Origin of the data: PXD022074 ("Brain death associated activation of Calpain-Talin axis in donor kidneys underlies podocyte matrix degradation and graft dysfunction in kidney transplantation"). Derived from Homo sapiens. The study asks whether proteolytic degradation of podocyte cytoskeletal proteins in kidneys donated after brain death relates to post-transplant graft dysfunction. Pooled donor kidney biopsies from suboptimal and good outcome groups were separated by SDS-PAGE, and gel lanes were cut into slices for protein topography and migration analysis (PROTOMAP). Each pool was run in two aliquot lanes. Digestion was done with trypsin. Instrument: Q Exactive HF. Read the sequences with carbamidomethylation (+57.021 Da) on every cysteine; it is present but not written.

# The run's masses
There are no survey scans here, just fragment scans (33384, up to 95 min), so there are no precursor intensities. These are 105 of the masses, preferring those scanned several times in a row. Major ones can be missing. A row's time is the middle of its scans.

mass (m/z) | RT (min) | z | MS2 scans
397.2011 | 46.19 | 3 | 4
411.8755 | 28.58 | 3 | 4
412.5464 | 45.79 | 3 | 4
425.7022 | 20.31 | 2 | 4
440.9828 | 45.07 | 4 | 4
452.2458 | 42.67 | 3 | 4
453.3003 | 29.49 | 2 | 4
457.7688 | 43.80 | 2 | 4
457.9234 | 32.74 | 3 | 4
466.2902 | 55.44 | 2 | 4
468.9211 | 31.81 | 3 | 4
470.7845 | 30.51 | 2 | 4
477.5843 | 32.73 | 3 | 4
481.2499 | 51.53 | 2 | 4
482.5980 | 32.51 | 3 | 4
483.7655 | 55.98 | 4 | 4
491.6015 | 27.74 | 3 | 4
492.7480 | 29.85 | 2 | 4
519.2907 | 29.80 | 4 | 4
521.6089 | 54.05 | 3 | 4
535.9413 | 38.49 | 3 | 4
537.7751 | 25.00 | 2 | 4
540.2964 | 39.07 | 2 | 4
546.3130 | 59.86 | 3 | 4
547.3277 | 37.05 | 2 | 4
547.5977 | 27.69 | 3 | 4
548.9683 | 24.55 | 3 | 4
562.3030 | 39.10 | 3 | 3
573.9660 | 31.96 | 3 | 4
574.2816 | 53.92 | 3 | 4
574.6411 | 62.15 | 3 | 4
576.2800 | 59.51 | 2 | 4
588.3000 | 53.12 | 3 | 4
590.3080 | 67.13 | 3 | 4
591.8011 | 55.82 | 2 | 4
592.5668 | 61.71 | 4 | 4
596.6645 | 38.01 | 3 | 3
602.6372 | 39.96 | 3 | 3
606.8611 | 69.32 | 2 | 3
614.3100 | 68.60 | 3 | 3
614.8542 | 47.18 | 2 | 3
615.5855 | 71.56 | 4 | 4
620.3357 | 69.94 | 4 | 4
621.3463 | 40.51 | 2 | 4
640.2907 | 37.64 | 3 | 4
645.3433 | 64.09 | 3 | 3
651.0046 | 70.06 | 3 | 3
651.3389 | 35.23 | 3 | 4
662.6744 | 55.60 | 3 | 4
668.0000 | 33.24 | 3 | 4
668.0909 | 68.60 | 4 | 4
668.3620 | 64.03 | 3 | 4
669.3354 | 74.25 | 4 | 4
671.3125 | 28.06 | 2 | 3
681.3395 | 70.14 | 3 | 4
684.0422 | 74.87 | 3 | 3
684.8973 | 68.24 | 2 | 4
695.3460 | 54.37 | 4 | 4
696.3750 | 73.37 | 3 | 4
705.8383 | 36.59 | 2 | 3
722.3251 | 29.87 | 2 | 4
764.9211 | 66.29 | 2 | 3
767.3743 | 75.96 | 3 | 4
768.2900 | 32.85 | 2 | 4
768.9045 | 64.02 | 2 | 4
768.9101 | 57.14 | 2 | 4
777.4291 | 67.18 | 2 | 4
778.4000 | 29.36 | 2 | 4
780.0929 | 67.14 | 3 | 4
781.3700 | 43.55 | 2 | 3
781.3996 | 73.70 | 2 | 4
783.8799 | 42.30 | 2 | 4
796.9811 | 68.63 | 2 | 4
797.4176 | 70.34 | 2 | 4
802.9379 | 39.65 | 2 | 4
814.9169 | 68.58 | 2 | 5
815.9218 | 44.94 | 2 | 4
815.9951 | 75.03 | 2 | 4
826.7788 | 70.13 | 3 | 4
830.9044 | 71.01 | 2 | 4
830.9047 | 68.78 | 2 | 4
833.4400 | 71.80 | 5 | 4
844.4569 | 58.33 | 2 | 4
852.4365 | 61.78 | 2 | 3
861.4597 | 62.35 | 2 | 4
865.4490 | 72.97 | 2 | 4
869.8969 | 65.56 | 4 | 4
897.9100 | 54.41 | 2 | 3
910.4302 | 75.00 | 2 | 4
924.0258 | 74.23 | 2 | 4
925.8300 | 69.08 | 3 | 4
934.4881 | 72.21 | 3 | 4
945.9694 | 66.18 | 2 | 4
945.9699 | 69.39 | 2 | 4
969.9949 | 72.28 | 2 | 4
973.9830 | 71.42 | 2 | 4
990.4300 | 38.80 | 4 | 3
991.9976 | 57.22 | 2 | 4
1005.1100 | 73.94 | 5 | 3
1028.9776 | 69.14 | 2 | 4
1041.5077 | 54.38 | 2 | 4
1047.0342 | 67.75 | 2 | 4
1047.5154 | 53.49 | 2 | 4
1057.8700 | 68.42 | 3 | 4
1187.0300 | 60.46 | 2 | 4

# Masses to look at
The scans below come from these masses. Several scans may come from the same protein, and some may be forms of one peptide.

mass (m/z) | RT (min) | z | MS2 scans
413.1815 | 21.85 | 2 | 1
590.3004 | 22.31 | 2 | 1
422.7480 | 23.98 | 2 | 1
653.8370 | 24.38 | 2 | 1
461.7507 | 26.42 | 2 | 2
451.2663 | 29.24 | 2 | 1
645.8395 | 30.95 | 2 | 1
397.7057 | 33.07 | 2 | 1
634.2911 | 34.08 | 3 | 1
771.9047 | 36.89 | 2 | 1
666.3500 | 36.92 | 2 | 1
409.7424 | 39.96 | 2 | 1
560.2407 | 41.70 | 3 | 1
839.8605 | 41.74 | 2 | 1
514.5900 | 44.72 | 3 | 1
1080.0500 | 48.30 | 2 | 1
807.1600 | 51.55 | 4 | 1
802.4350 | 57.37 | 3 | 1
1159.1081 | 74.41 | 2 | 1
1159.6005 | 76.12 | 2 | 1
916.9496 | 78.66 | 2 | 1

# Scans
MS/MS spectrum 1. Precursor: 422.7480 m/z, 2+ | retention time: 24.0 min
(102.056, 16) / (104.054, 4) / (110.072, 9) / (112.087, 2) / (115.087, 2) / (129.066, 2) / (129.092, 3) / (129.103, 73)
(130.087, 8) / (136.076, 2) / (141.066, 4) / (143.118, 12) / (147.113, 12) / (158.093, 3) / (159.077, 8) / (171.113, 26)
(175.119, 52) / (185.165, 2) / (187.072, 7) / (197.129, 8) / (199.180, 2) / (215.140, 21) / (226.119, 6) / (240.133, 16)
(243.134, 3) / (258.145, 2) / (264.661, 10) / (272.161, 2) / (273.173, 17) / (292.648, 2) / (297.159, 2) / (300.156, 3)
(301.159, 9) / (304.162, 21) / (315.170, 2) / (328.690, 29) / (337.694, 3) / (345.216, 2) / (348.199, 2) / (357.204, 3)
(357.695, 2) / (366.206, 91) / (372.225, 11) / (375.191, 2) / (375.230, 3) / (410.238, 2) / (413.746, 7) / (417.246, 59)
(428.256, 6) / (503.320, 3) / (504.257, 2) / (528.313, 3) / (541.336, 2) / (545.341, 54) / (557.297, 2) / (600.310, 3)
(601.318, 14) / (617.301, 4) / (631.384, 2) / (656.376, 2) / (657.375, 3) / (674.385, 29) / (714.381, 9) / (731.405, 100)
Matches:
1) LGEKLER, probability 0.99
Marked peaks: 102.06 E immonium | 112.09 R-NH3 immonium | 143.12 a2 | 158.09 y1-NH3 | 159.08 int. GE-CO | 171.11 b2 | 175.12 y1 | 187.07 int. GE | 215.14 int. LE-CO | 240.13 int. EK-H2O | 243.13 int. LE | 258.15 int. EK | 264.66 y4-NH3^2 | 272.16 a3 | 273.17 y4^2 | 300.16 b3 | 304.16 y2 | 328.69 y5-H2O^2 | 337.69 y5^2 | 357.20 y6-H2O^2 | 357.70 y6-NH3^2 | 366.21 y6^2 | 410.24 b4-H2O | 413.75 precursor-H2O^2 | 417.25 y3 | 528.31 y4-NH3 | 541.34 b5 | 545.34 y4 | 656.38 y5-H2O | 674.39 y5 | 714.38 y6-NH3 | 731.41 y6

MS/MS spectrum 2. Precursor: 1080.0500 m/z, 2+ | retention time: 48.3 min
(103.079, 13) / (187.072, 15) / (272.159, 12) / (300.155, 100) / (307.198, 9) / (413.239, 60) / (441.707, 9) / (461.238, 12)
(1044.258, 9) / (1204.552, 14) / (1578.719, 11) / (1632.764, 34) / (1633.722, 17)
Matches:
1) GEILIGGQSVTMGYYKNEAK via the M+1 peak, probability 0.90
Marked peaks: 187.07 b2 | 272.16 a3 | 300.16 b3 | 413.24 b4 | 461.24 y4 | 1204.55 y10 | 1632.76 y15

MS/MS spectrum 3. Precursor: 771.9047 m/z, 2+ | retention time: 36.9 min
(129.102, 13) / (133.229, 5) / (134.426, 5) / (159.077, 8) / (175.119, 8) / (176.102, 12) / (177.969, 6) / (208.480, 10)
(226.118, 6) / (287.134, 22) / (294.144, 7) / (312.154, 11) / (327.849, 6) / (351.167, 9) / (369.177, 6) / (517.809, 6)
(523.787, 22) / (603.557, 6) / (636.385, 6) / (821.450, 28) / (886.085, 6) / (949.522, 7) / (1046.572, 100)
Matches:
1) [-17.0265]-QVTGQPQNASFVKR, probability 0.99
Marked peaks: 159.08 int. TG | 175.12 y1 | 226.12 int. QP | 287.13 int. TGQ | 294.14 b3-H2O | 312.15 b3 | 351.17 b4-H2O | 369.18 b4 | 523.79 y9^2 | 636.39 y5 | 821.45 y7 | 949.52 y8 | 1046.57 y9

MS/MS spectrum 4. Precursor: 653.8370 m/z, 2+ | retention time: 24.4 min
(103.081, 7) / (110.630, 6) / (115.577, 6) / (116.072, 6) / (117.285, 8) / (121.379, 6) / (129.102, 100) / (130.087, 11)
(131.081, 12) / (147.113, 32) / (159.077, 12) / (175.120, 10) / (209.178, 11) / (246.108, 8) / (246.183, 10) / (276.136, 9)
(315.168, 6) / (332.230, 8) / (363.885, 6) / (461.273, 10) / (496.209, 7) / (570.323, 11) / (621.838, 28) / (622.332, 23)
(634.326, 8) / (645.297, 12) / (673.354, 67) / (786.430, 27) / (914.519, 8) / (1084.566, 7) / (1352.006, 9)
Matches:
1) SASM[+15.9949]KLPDNTVK, probability 0.99
Marked peaks: 129.10 y1-H2O | 130.09 y1-NH3 | 131.08 a2 | 147.11 y1 | 159.08 b2 | 246.11 b3 | 246.18 y2 | 276.14 int. M[+15.9949]K | 315.17 int. NTV | 461.27 y4 | 570.32 b6-CH4SO | 621.84 precursor-CH4SO^2 | 634.33 b6 | 673.35 y6 | 786.43 y7 | 914.52 y8

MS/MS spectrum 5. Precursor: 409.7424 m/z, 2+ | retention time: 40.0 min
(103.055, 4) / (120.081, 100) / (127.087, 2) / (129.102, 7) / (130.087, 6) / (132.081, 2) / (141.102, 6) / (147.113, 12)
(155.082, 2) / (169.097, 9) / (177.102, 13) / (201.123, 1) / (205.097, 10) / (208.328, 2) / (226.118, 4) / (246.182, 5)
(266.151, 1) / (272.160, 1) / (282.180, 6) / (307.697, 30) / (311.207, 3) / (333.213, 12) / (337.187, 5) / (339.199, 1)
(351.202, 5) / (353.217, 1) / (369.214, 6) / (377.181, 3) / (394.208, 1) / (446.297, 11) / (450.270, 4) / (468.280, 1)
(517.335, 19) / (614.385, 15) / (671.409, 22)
Matches:
1) FGPALSVK, probability 0.99
Marked peaks: 120.08 F immonium | 127.09 int. GP-CO | 129.10 y1-H2O | 130.09 y1-NH3 | 141.10 int. PA-CO | 147.11 y1 | 155.08 int. GP | 169.10 int. PA | 177.10 a2 | 201.12 int. LS | 205.10 b2 | 226.12 int. GPA | 246.18 y2 | 272.16 int. ALS | 282.18 int. PAL | 307.70 y6^2 | 333.21 y3 | 369.21 int. PALS | 446.30 y4 | 468.28 int. PALSV | 517.34 y5 | 614.39 y6 | 671.41 y7

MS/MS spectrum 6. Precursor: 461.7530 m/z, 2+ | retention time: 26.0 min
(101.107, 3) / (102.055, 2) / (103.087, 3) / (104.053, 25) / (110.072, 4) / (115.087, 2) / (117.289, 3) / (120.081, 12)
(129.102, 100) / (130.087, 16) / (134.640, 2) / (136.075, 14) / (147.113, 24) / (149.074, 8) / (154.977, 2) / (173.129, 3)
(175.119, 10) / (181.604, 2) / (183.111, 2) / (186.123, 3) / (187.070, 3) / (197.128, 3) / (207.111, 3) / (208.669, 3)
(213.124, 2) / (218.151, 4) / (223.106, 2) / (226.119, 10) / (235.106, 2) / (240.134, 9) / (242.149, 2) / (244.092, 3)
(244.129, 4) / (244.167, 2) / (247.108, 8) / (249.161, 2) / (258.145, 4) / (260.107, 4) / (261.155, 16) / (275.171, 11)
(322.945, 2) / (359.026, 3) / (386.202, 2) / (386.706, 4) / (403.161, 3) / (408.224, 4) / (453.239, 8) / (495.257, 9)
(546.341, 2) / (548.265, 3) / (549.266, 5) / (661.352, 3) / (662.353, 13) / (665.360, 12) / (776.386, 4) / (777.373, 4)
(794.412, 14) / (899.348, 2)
Matches:
1) KEGLSFNK, probability 0.99
Marked peaks: 101.11 a1 | 102.06 E immonium | 120.08 F immonium | 129.10 y1-H2O | 130.09 y1-NH3 | 147.11 y1 | 240.13 b2-H2O | 244.13 y2-NH3 | 258.15 b2 | 261.16 y2 | 408.22 y3 | 453.24 precursor-NH3^2 | 495.26 y4 | 662.35 b6 | 665.36 y6 | 776.39 b7 | 777.37 y7-NH3 | 794.41 y7

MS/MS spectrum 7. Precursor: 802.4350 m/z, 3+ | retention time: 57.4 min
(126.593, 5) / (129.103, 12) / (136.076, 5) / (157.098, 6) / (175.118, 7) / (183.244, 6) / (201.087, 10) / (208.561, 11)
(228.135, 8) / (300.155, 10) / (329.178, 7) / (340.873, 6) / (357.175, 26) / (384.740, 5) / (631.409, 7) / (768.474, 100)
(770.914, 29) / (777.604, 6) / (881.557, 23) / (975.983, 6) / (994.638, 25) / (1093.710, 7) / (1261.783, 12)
Matches:
1) GVAEVLQDGDCPAVLIPSKPLAR, probability 0.90
Marked peaks: 129.10 a2 | 157.10 b2 | 175.12 y1 | 201.09 int. AE | 228.14 b3 | 300.16 int. VAE | 357.18 b4 | 384.74 y7^2 | 631.41 y12^2 | 768.47 y7 | 881.56 y8 | 994.64 y9 | 1093.71 y10 | 1261.78 y12

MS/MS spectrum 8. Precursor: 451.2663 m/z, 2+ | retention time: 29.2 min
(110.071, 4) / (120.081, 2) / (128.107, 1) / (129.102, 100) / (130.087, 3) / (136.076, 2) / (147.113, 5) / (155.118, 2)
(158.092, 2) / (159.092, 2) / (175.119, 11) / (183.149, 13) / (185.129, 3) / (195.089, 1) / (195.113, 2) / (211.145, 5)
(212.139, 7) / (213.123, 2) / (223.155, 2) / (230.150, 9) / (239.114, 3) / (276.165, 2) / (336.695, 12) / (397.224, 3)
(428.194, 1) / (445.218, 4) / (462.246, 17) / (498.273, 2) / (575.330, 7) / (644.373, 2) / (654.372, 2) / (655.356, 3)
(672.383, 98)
Matches:
1) TKPIWTR, probability 0.99
Marked peaks: 158.09 y1-NH3 | 159.09 W immonium | 175.12 y1 | 183.15 int. PI-CO | 211.15 int. PI | 212.14 b2-H2O | 213.12 b2-NH3 | 230.15 b2 | 276.17 y2 | 336.70 y5^2 | 397.22 int. PIW | 445.22 y3-NH3 | 462.25 y3 | 498.27 int. PIWT | 575.33 y4 | 654.37 y5-H2O | 655.36 y5-NH3 | 672.38 y5

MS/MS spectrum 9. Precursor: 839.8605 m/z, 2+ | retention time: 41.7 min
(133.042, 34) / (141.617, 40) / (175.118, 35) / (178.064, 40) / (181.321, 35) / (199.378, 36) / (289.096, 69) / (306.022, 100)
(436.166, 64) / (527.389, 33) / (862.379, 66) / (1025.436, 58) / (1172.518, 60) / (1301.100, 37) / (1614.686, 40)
Matches:
1) CQFAFYGGESGYHR, probability 0.90
Marked peaks: 133.04 a1 | 175.12 y1 | 289.10 b2 | 436.17 b3 | 862.38 y8 | 1025.44 y9 | 1172.52 y10

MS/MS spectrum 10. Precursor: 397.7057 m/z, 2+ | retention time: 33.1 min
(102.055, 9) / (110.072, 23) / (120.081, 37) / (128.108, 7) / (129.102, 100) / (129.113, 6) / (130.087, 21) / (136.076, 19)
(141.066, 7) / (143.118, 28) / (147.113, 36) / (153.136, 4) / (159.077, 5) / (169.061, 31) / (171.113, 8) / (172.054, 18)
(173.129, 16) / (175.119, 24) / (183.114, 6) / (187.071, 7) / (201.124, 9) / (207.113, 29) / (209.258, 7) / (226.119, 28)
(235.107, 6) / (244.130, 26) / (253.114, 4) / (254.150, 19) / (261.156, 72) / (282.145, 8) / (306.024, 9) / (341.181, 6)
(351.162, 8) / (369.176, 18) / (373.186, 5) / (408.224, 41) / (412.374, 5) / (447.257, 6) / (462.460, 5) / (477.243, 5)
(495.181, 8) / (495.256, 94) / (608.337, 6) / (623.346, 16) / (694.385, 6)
Relative to scan 6, this peptide measures about 128.09 Da lighter. Shared peaks include scan 6's y1, y2, y3 and y4.
Matches:
1) EGLSFNK, probability 0.99
Marked peaks: 102.06 a1 | 120.08 F immonium | 129.10 y1-H2O | 130.09 y1-NH3 | 143.12 int. GL-CO | 147.11 y1 | 159.08 a2 | 169.06 b2-H2O | 171.11 int. GL | 173.13 int. LS-CO | 183.11 int. LS-H2O | 187.07 b2 | 201.12 int. LS | 207.11 int. SF-CO | 235.11 int. SF | 244.13 y2-NH3 | 261.16 y2 | 282.15 b3-H2O | 369.18 b4-H2O | 408.22 y3 | 477.24 y4-H2O | 495.26 y4 | 608.34 y5

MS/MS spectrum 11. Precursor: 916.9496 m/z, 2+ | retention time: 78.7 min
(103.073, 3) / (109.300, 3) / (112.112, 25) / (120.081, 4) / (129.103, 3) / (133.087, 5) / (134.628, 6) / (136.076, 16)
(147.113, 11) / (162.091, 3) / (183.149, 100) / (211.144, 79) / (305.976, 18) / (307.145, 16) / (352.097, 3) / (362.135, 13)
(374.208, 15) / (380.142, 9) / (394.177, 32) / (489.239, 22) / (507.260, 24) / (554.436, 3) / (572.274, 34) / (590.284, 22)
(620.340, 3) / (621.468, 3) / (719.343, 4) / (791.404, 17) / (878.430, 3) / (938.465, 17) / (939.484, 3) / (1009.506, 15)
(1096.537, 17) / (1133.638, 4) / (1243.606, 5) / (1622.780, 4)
Matches:
1) [+26.0157]-ALYDTFSAFGNILSCK, probability 0.85
Marked peaks: 120.08 F immonium | 129.10 y1-H2O | 136.08 Y immonium | 147.11 y1 | 183.15 a2 | 211.14 b2 | 307.15 y2 | 374.21 b3 | 394.18 y3 | 489.24 b4 | 507.26 y4 | 572.27 b5-H2O | 590.28 b5 | 620.34 y5 | 719.34 b6-H2O | 791.40 y7 | 938.47 y8 | 1009.51 y9 | 1096.54 y10 | 1243.61 y11 | 1622.78 y14

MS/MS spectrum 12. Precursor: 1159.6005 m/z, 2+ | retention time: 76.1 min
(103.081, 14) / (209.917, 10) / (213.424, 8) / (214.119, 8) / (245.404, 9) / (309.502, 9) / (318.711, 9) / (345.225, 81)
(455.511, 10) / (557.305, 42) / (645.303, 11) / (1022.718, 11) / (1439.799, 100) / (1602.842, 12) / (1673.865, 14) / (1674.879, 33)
Matches:
1) VGCTNIAYPTLVVELMPN[+0.9840]GLR, probability 0.90
Marked peaks: 345.23 y3 | 557.31 y5 | 645.30 b6 | 1439.80 y13 | 1602.84 y14

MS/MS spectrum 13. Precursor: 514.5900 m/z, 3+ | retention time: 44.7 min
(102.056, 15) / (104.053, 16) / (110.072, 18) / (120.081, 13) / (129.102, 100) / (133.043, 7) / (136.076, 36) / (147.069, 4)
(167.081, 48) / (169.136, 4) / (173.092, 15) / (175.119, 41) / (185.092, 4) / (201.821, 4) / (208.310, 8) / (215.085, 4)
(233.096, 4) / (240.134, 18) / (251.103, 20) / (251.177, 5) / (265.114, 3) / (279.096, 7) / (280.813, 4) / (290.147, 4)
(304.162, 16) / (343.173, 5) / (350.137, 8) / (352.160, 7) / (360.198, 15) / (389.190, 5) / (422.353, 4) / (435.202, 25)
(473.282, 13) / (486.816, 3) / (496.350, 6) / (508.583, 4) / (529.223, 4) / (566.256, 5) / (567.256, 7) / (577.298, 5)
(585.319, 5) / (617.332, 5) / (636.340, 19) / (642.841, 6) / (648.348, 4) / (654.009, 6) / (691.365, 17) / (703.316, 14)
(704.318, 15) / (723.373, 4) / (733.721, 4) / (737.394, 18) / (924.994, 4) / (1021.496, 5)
Matches:
1) CPDRYLTYLNAR, probability 0.99
Marked peaks: 133.04 a1 | 136.08 Y immonium | 175.12 y1 | 265.11 b4^2 | 343.17 y3-NH3 | 360.20 y3 | 435.20 int. DRY | 473.28 y4 | 508.58 precursor-H2O^3 | 529.22 b4 | 585.32 y9^2 | 636.34 y5 | 642.84 y10^2 | 691.37 y11^2 | 737.39 y6

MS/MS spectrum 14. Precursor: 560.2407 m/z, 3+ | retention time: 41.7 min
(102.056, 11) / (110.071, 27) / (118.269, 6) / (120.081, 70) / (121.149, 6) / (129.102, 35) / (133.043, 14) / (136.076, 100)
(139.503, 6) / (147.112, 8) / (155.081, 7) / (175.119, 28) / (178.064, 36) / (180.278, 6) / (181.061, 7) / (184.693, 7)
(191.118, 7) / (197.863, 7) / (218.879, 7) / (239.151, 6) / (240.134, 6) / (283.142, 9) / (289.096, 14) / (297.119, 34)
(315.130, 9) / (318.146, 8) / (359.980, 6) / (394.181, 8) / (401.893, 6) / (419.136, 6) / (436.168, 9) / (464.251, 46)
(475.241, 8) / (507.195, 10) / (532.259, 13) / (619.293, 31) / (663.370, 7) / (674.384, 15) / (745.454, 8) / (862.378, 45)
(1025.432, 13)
Same neutral mass as scan 9, in a different charge state and at about the same time. Shared peaks include that scan's b2, b3, y1, y8 and y9.
Matches:
1) CQFAFYGGESGYHR, probability 0.99
Marked peaks: 102.06 E immonium | 110.07 H immonium | 120.08 F immonium | 133.04 a1 | 136.08 Y immonium | 175.12 y1 | 289.10 b2 | 394.18 y7-H2O^2 | 419.14 b3-NH3 | 436.17 b3 | 475.24 y3 | 507.20 b4 | 532.26 y4 | 619.29 y5 | 862.38 y8 | 1025.43 y9

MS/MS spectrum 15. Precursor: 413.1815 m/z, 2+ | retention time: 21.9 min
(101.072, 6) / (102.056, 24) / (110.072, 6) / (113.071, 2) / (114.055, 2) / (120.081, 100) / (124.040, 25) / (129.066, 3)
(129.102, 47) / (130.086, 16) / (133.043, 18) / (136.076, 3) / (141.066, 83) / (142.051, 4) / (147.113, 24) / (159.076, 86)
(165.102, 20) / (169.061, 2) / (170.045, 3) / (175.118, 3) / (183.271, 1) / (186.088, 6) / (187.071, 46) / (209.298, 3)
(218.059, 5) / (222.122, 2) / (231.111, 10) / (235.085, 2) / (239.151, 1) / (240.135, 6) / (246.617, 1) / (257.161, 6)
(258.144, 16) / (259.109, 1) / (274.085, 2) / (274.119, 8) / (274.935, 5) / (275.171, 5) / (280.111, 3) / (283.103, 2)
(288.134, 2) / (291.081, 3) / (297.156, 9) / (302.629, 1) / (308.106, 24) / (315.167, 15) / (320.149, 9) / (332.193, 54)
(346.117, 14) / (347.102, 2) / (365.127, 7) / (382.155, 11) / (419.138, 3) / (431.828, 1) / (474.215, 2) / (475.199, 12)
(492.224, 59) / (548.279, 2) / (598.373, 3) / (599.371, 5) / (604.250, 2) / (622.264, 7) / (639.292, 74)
Matches:
1) GEFCGQK, probability 0.99
Marked peaks: 101.07 Q immonium | 102.06 E immonium | 120.08 F immonium | 129.10 y1-H2O | 130.09 y1-NH3 | 133.04 C(cam) immonium | 147.11 y1 | 159.08 a2 | 169.06 b2-H2O | 186.09 int. GQ | 187.07 b2 | 218.06 int. CG | 246.62 y4^2 | 257.16 y2-H2O | 258.14 y2-NH3 | 275.17 y2 | 280.11 int. FC-CO | 308.11 int. FC | 315.17 y3-NH3 | 320.15 y5^2 | 332.19 y3 | 346.12 int. CGQ | 365.13 int. FCG | 474.22 y4-H2O | 475.20 y4-NH3 | 492.22 y4 | 622.26 y5-NH3 | 639.29 y5

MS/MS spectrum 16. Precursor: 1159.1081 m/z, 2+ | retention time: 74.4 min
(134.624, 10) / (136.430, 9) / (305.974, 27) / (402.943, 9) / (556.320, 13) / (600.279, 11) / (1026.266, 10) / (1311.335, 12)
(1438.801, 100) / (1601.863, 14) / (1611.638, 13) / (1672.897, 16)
Compared with scan 12, the neutral mass is about 0.98 Da lighter. Moved by the same mass: that scan's y5 to 556.32, y13 to 1438.80, y14 to 1601.86.
Matches:
1) VGCTNIAYPTLVVELMPNGLR, probability 0.60
Marked peaks: 556.32 y5 | 1438.80 y13 | 1601.86 y14 | 1672.90 y15

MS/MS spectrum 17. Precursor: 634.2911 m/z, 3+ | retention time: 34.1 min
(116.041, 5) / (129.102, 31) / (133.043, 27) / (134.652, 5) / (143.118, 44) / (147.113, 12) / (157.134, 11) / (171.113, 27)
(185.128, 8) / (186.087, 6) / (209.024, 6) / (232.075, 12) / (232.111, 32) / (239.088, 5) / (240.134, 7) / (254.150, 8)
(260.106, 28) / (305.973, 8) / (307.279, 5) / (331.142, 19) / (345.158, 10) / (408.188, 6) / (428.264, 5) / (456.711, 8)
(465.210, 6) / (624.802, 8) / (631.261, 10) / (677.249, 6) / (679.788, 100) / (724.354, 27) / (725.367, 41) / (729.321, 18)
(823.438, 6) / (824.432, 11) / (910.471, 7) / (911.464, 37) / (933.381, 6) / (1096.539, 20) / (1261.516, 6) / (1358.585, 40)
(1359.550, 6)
Matches:
1) IACVVPSECEKYCGTK, probability 0.90
Marked peaks: 129.10 y1-H2O | 133.04 C(cam) immonium | 147.11 y1 | 157.13 a2 | 185.13 b2 | 331.14 int. ACV | 345.16 b3 | 465.21 y4 | 631.26 y10^2 | 679.79 y11^2 | 729.32 y12^2 | 1261.52 y10

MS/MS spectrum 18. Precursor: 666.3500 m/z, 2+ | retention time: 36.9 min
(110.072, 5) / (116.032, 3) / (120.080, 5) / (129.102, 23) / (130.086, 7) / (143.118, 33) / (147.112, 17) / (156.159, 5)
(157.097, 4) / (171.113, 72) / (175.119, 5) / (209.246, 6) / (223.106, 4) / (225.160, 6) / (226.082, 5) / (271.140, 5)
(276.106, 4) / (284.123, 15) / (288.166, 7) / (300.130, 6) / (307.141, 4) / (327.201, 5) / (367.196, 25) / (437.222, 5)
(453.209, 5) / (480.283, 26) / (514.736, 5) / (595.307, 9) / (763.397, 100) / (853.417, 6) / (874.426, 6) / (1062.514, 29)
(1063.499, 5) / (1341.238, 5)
Matches:
1) VAVGNQPADIGYK, probability 0.99
Marked peaks: 129.10 y1-H2O | 130.09 y1-NH3 | 143.12 a2 | 147.11 y1 | 157.10 int. VG | 171.11 b2 | 271.14 int. VGN | 284.12 int. PAD | 300.13 int. GNQ | 327.20 b4 | 367.20 y3 | 437.22 y8-H2O^2 | 480.28 y4 | 595.31 y5 | 763.40 y7 | 874.43 y8-NH3 | 1062.51 y10

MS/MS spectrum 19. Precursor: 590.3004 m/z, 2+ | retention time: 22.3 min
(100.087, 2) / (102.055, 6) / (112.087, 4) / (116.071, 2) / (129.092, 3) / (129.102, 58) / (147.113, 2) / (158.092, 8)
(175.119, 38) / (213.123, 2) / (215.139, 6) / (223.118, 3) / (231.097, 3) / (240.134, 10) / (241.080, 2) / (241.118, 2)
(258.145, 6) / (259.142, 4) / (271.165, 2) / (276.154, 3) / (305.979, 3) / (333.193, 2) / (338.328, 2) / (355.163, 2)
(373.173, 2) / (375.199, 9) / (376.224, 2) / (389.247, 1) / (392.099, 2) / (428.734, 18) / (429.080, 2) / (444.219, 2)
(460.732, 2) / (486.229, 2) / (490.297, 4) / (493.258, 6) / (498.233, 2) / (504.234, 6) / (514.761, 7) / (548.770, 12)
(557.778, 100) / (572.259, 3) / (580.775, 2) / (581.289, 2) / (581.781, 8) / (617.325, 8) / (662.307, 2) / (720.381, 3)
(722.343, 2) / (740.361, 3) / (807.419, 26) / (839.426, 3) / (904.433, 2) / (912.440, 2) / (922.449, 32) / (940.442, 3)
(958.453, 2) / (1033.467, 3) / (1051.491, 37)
Matches:
1) KEN[+0.9840]SETTLTR, probability 0.99
Marked peaks: 102.06 E immonium | 112.09 R-NH3 immonium | 158.09 y1-NH3 | 175.12 y1 | 240.13 b2-H2O | 241.12 b2-NH3 | 258.15 b2 | 259.14 y2-NH3 | 355.16 b3-H2O | 373.17 b3 | 389.25 y3 | 490.30 y4 | 581.29 precursor-H2O^2 | 581.78 precursor-NH3^2 | 720.38 y6 | 807.42 y7 | 904.43 b8 | 922.45 y8 | 1033.47 y9-H2O | 1051.49 y9

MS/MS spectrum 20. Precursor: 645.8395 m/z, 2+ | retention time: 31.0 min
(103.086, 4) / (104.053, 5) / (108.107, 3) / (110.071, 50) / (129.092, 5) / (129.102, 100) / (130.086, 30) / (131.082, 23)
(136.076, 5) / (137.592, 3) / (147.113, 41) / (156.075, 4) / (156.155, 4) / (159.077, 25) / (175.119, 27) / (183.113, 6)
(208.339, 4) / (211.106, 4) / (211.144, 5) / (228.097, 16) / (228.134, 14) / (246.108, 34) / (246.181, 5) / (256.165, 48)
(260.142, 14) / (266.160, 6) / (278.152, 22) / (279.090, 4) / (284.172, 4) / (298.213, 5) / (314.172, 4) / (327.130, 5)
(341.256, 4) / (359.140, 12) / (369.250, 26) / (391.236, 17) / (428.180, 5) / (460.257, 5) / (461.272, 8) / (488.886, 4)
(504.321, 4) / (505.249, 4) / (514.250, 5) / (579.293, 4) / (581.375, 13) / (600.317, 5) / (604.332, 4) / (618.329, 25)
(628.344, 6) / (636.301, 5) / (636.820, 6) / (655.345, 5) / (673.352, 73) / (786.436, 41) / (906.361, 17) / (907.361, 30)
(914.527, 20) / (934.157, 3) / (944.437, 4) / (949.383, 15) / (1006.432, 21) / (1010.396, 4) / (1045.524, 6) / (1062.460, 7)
Compared with scan 4, the neutral mass is about 15.99 Da lighter. Recurring here: that scan's b2, b3, y1, y2, y4, y6, y7 and y8. Shifted by that mass: that scan's b6 to 618.33.
Matches:
1) SASMKLPDNTVK, probability 0.99
Marked peaks: 104.05 M immonium | 129.10 y1-H2O | 130.09 y1-NH3 | 131.08 a2 | 147.11 y1 | 159.08 b2 | 211.14 int. LP | 228.10 b3-H2O | 246.11 b3 | 246.18 y2 | 260.14 int. MK | 327.13 int. PDN | 359.14 b4-H2O | 428.18 int. PDNT | 460.26 int. SMKL | 461.27 y4 | 505.25 b5 | 514.25 b10-H2O^2 | 600.32 b6-H2O | 618.33 b6 | 655.35 y6-H2O | 673.35 y6 | 786.44 y7 | 914.53 y8

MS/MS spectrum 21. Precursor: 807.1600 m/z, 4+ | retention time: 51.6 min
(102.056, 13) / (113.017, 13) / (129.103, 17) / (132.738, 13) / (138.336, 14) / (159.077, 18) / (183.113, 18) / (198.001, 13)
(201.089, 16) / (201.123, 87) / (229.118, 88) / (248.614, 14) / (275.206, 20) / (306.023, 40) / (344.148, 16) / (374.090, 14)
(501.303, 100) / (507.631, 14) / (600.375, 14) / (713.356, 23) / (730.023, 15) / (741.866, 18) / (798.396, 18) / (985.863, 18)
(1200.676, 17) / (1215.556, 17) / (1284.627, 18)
Matches:
1) IDLDAEEENIQEGPKETIEIETQVPEKK via the M+1 peak, probability 0.55
Marked peaks: 102.06 E immonium | 129.10 y1-H2O | 201.12 a2 | 229.12 b2 | 275.21 y2 | 344.15 int. DLD | 501.30 y4 | 600.38 y5

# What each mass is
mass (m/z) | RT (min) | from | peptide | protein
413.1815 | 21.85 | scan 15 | GEFCGQK | SLC44A2
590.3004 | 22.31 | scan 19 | KEN[+0.9840]SETTLTR | LAD1
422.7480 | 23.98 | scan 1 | LGEKLER | LAD1
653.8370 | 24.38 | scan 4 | SASM[+15.9949]KLPDNTVK | LAD1
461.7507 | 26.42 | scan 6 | KEGLSFNK | MOXD1
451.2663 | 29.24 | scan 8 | TKPIWTR | HSP90AB1 (or a close relative)
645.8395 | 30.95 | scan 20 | SASMKLPDNTVK | LAD1
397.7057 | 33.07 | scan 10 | EGLSFNK | MOXD1
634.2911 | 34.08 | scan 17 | IACVVPSECEKYCGTK | SLC5A1
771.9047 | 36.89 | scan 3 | [-17.0265]-QVTGQPQNASFVKR | TOR1AIP1
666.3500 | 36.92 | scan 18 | VAVGNQPADIGYK | MX1
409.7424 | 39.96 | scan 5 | FGPALSVK | PABPC1 (or a close relative)
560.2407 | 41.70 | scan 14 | CQFAFYGGESGYHR | SLC44A2
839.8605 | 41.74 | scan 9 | CQFAFYGGESGYHR | SLC44A2
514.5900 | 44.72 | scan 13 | CPDRYLTYLNAR | SLC44A2
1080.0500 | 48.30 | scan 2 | GEILIGGQSVTMGYYKNEAK via the M+1 peak | ACSL3
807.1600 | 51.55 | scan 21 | IDLDAEEENIQEGPKETIEIETQVPEKK via the M+1 peak (uncertain) | SLC5A1, if the peptide is right
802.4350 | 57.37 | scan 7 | GVAEVLQDGDCPAVLIPSKPLAR | SLC44A2
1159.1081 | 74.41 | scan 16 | VGCTNIAYPTLVVELMPNGLR (uncertain) | SLC5A1, if the peptide is right
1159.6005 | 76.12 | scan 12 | VGCTNIAYPTLVVELMPN[+0.9840]GLR | SLC5A1
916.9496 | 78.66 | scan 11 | [+26.0157]-ALYDTFSAFGNILSCK | PABPC1 (or a close relative)

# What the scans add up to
- Scans 1, 4, 19 and 20: 3 peptides of Ladinin-1 (LAD1, O00515). These scans cover residues 382-410 of its 517 residues.
- Scans 5 and 11: 2 peptides of Polyadenylate-binding protein 1 (PABPC1, P11940). These scans cover residues 114-129 and 214-221 of its 636 residues. Each could also come from a close relative.
- Scans 6 and 10: 2 peptides of DBH-like monooxygenase protein 1 (MOXD1, Q6UVY6). These scans cover residues 532-539 of its 613 residues.
- Scans 7, 9, 13, 14 and 15: 4 peptides of Choline transporter-like protein 2 (SLC44A2, Q8IWA5). These scans cover residues 71-77, 116-127, 148-170 and 427-440 of its 706 residues.
- Scans 12 and 17: 2 peptides of Sodium/glucose cotransporter 1 (SLC5A1, P13866). These scans cover residues 343-379 of its 664 residues. Scans 16 and 21 may belong here too.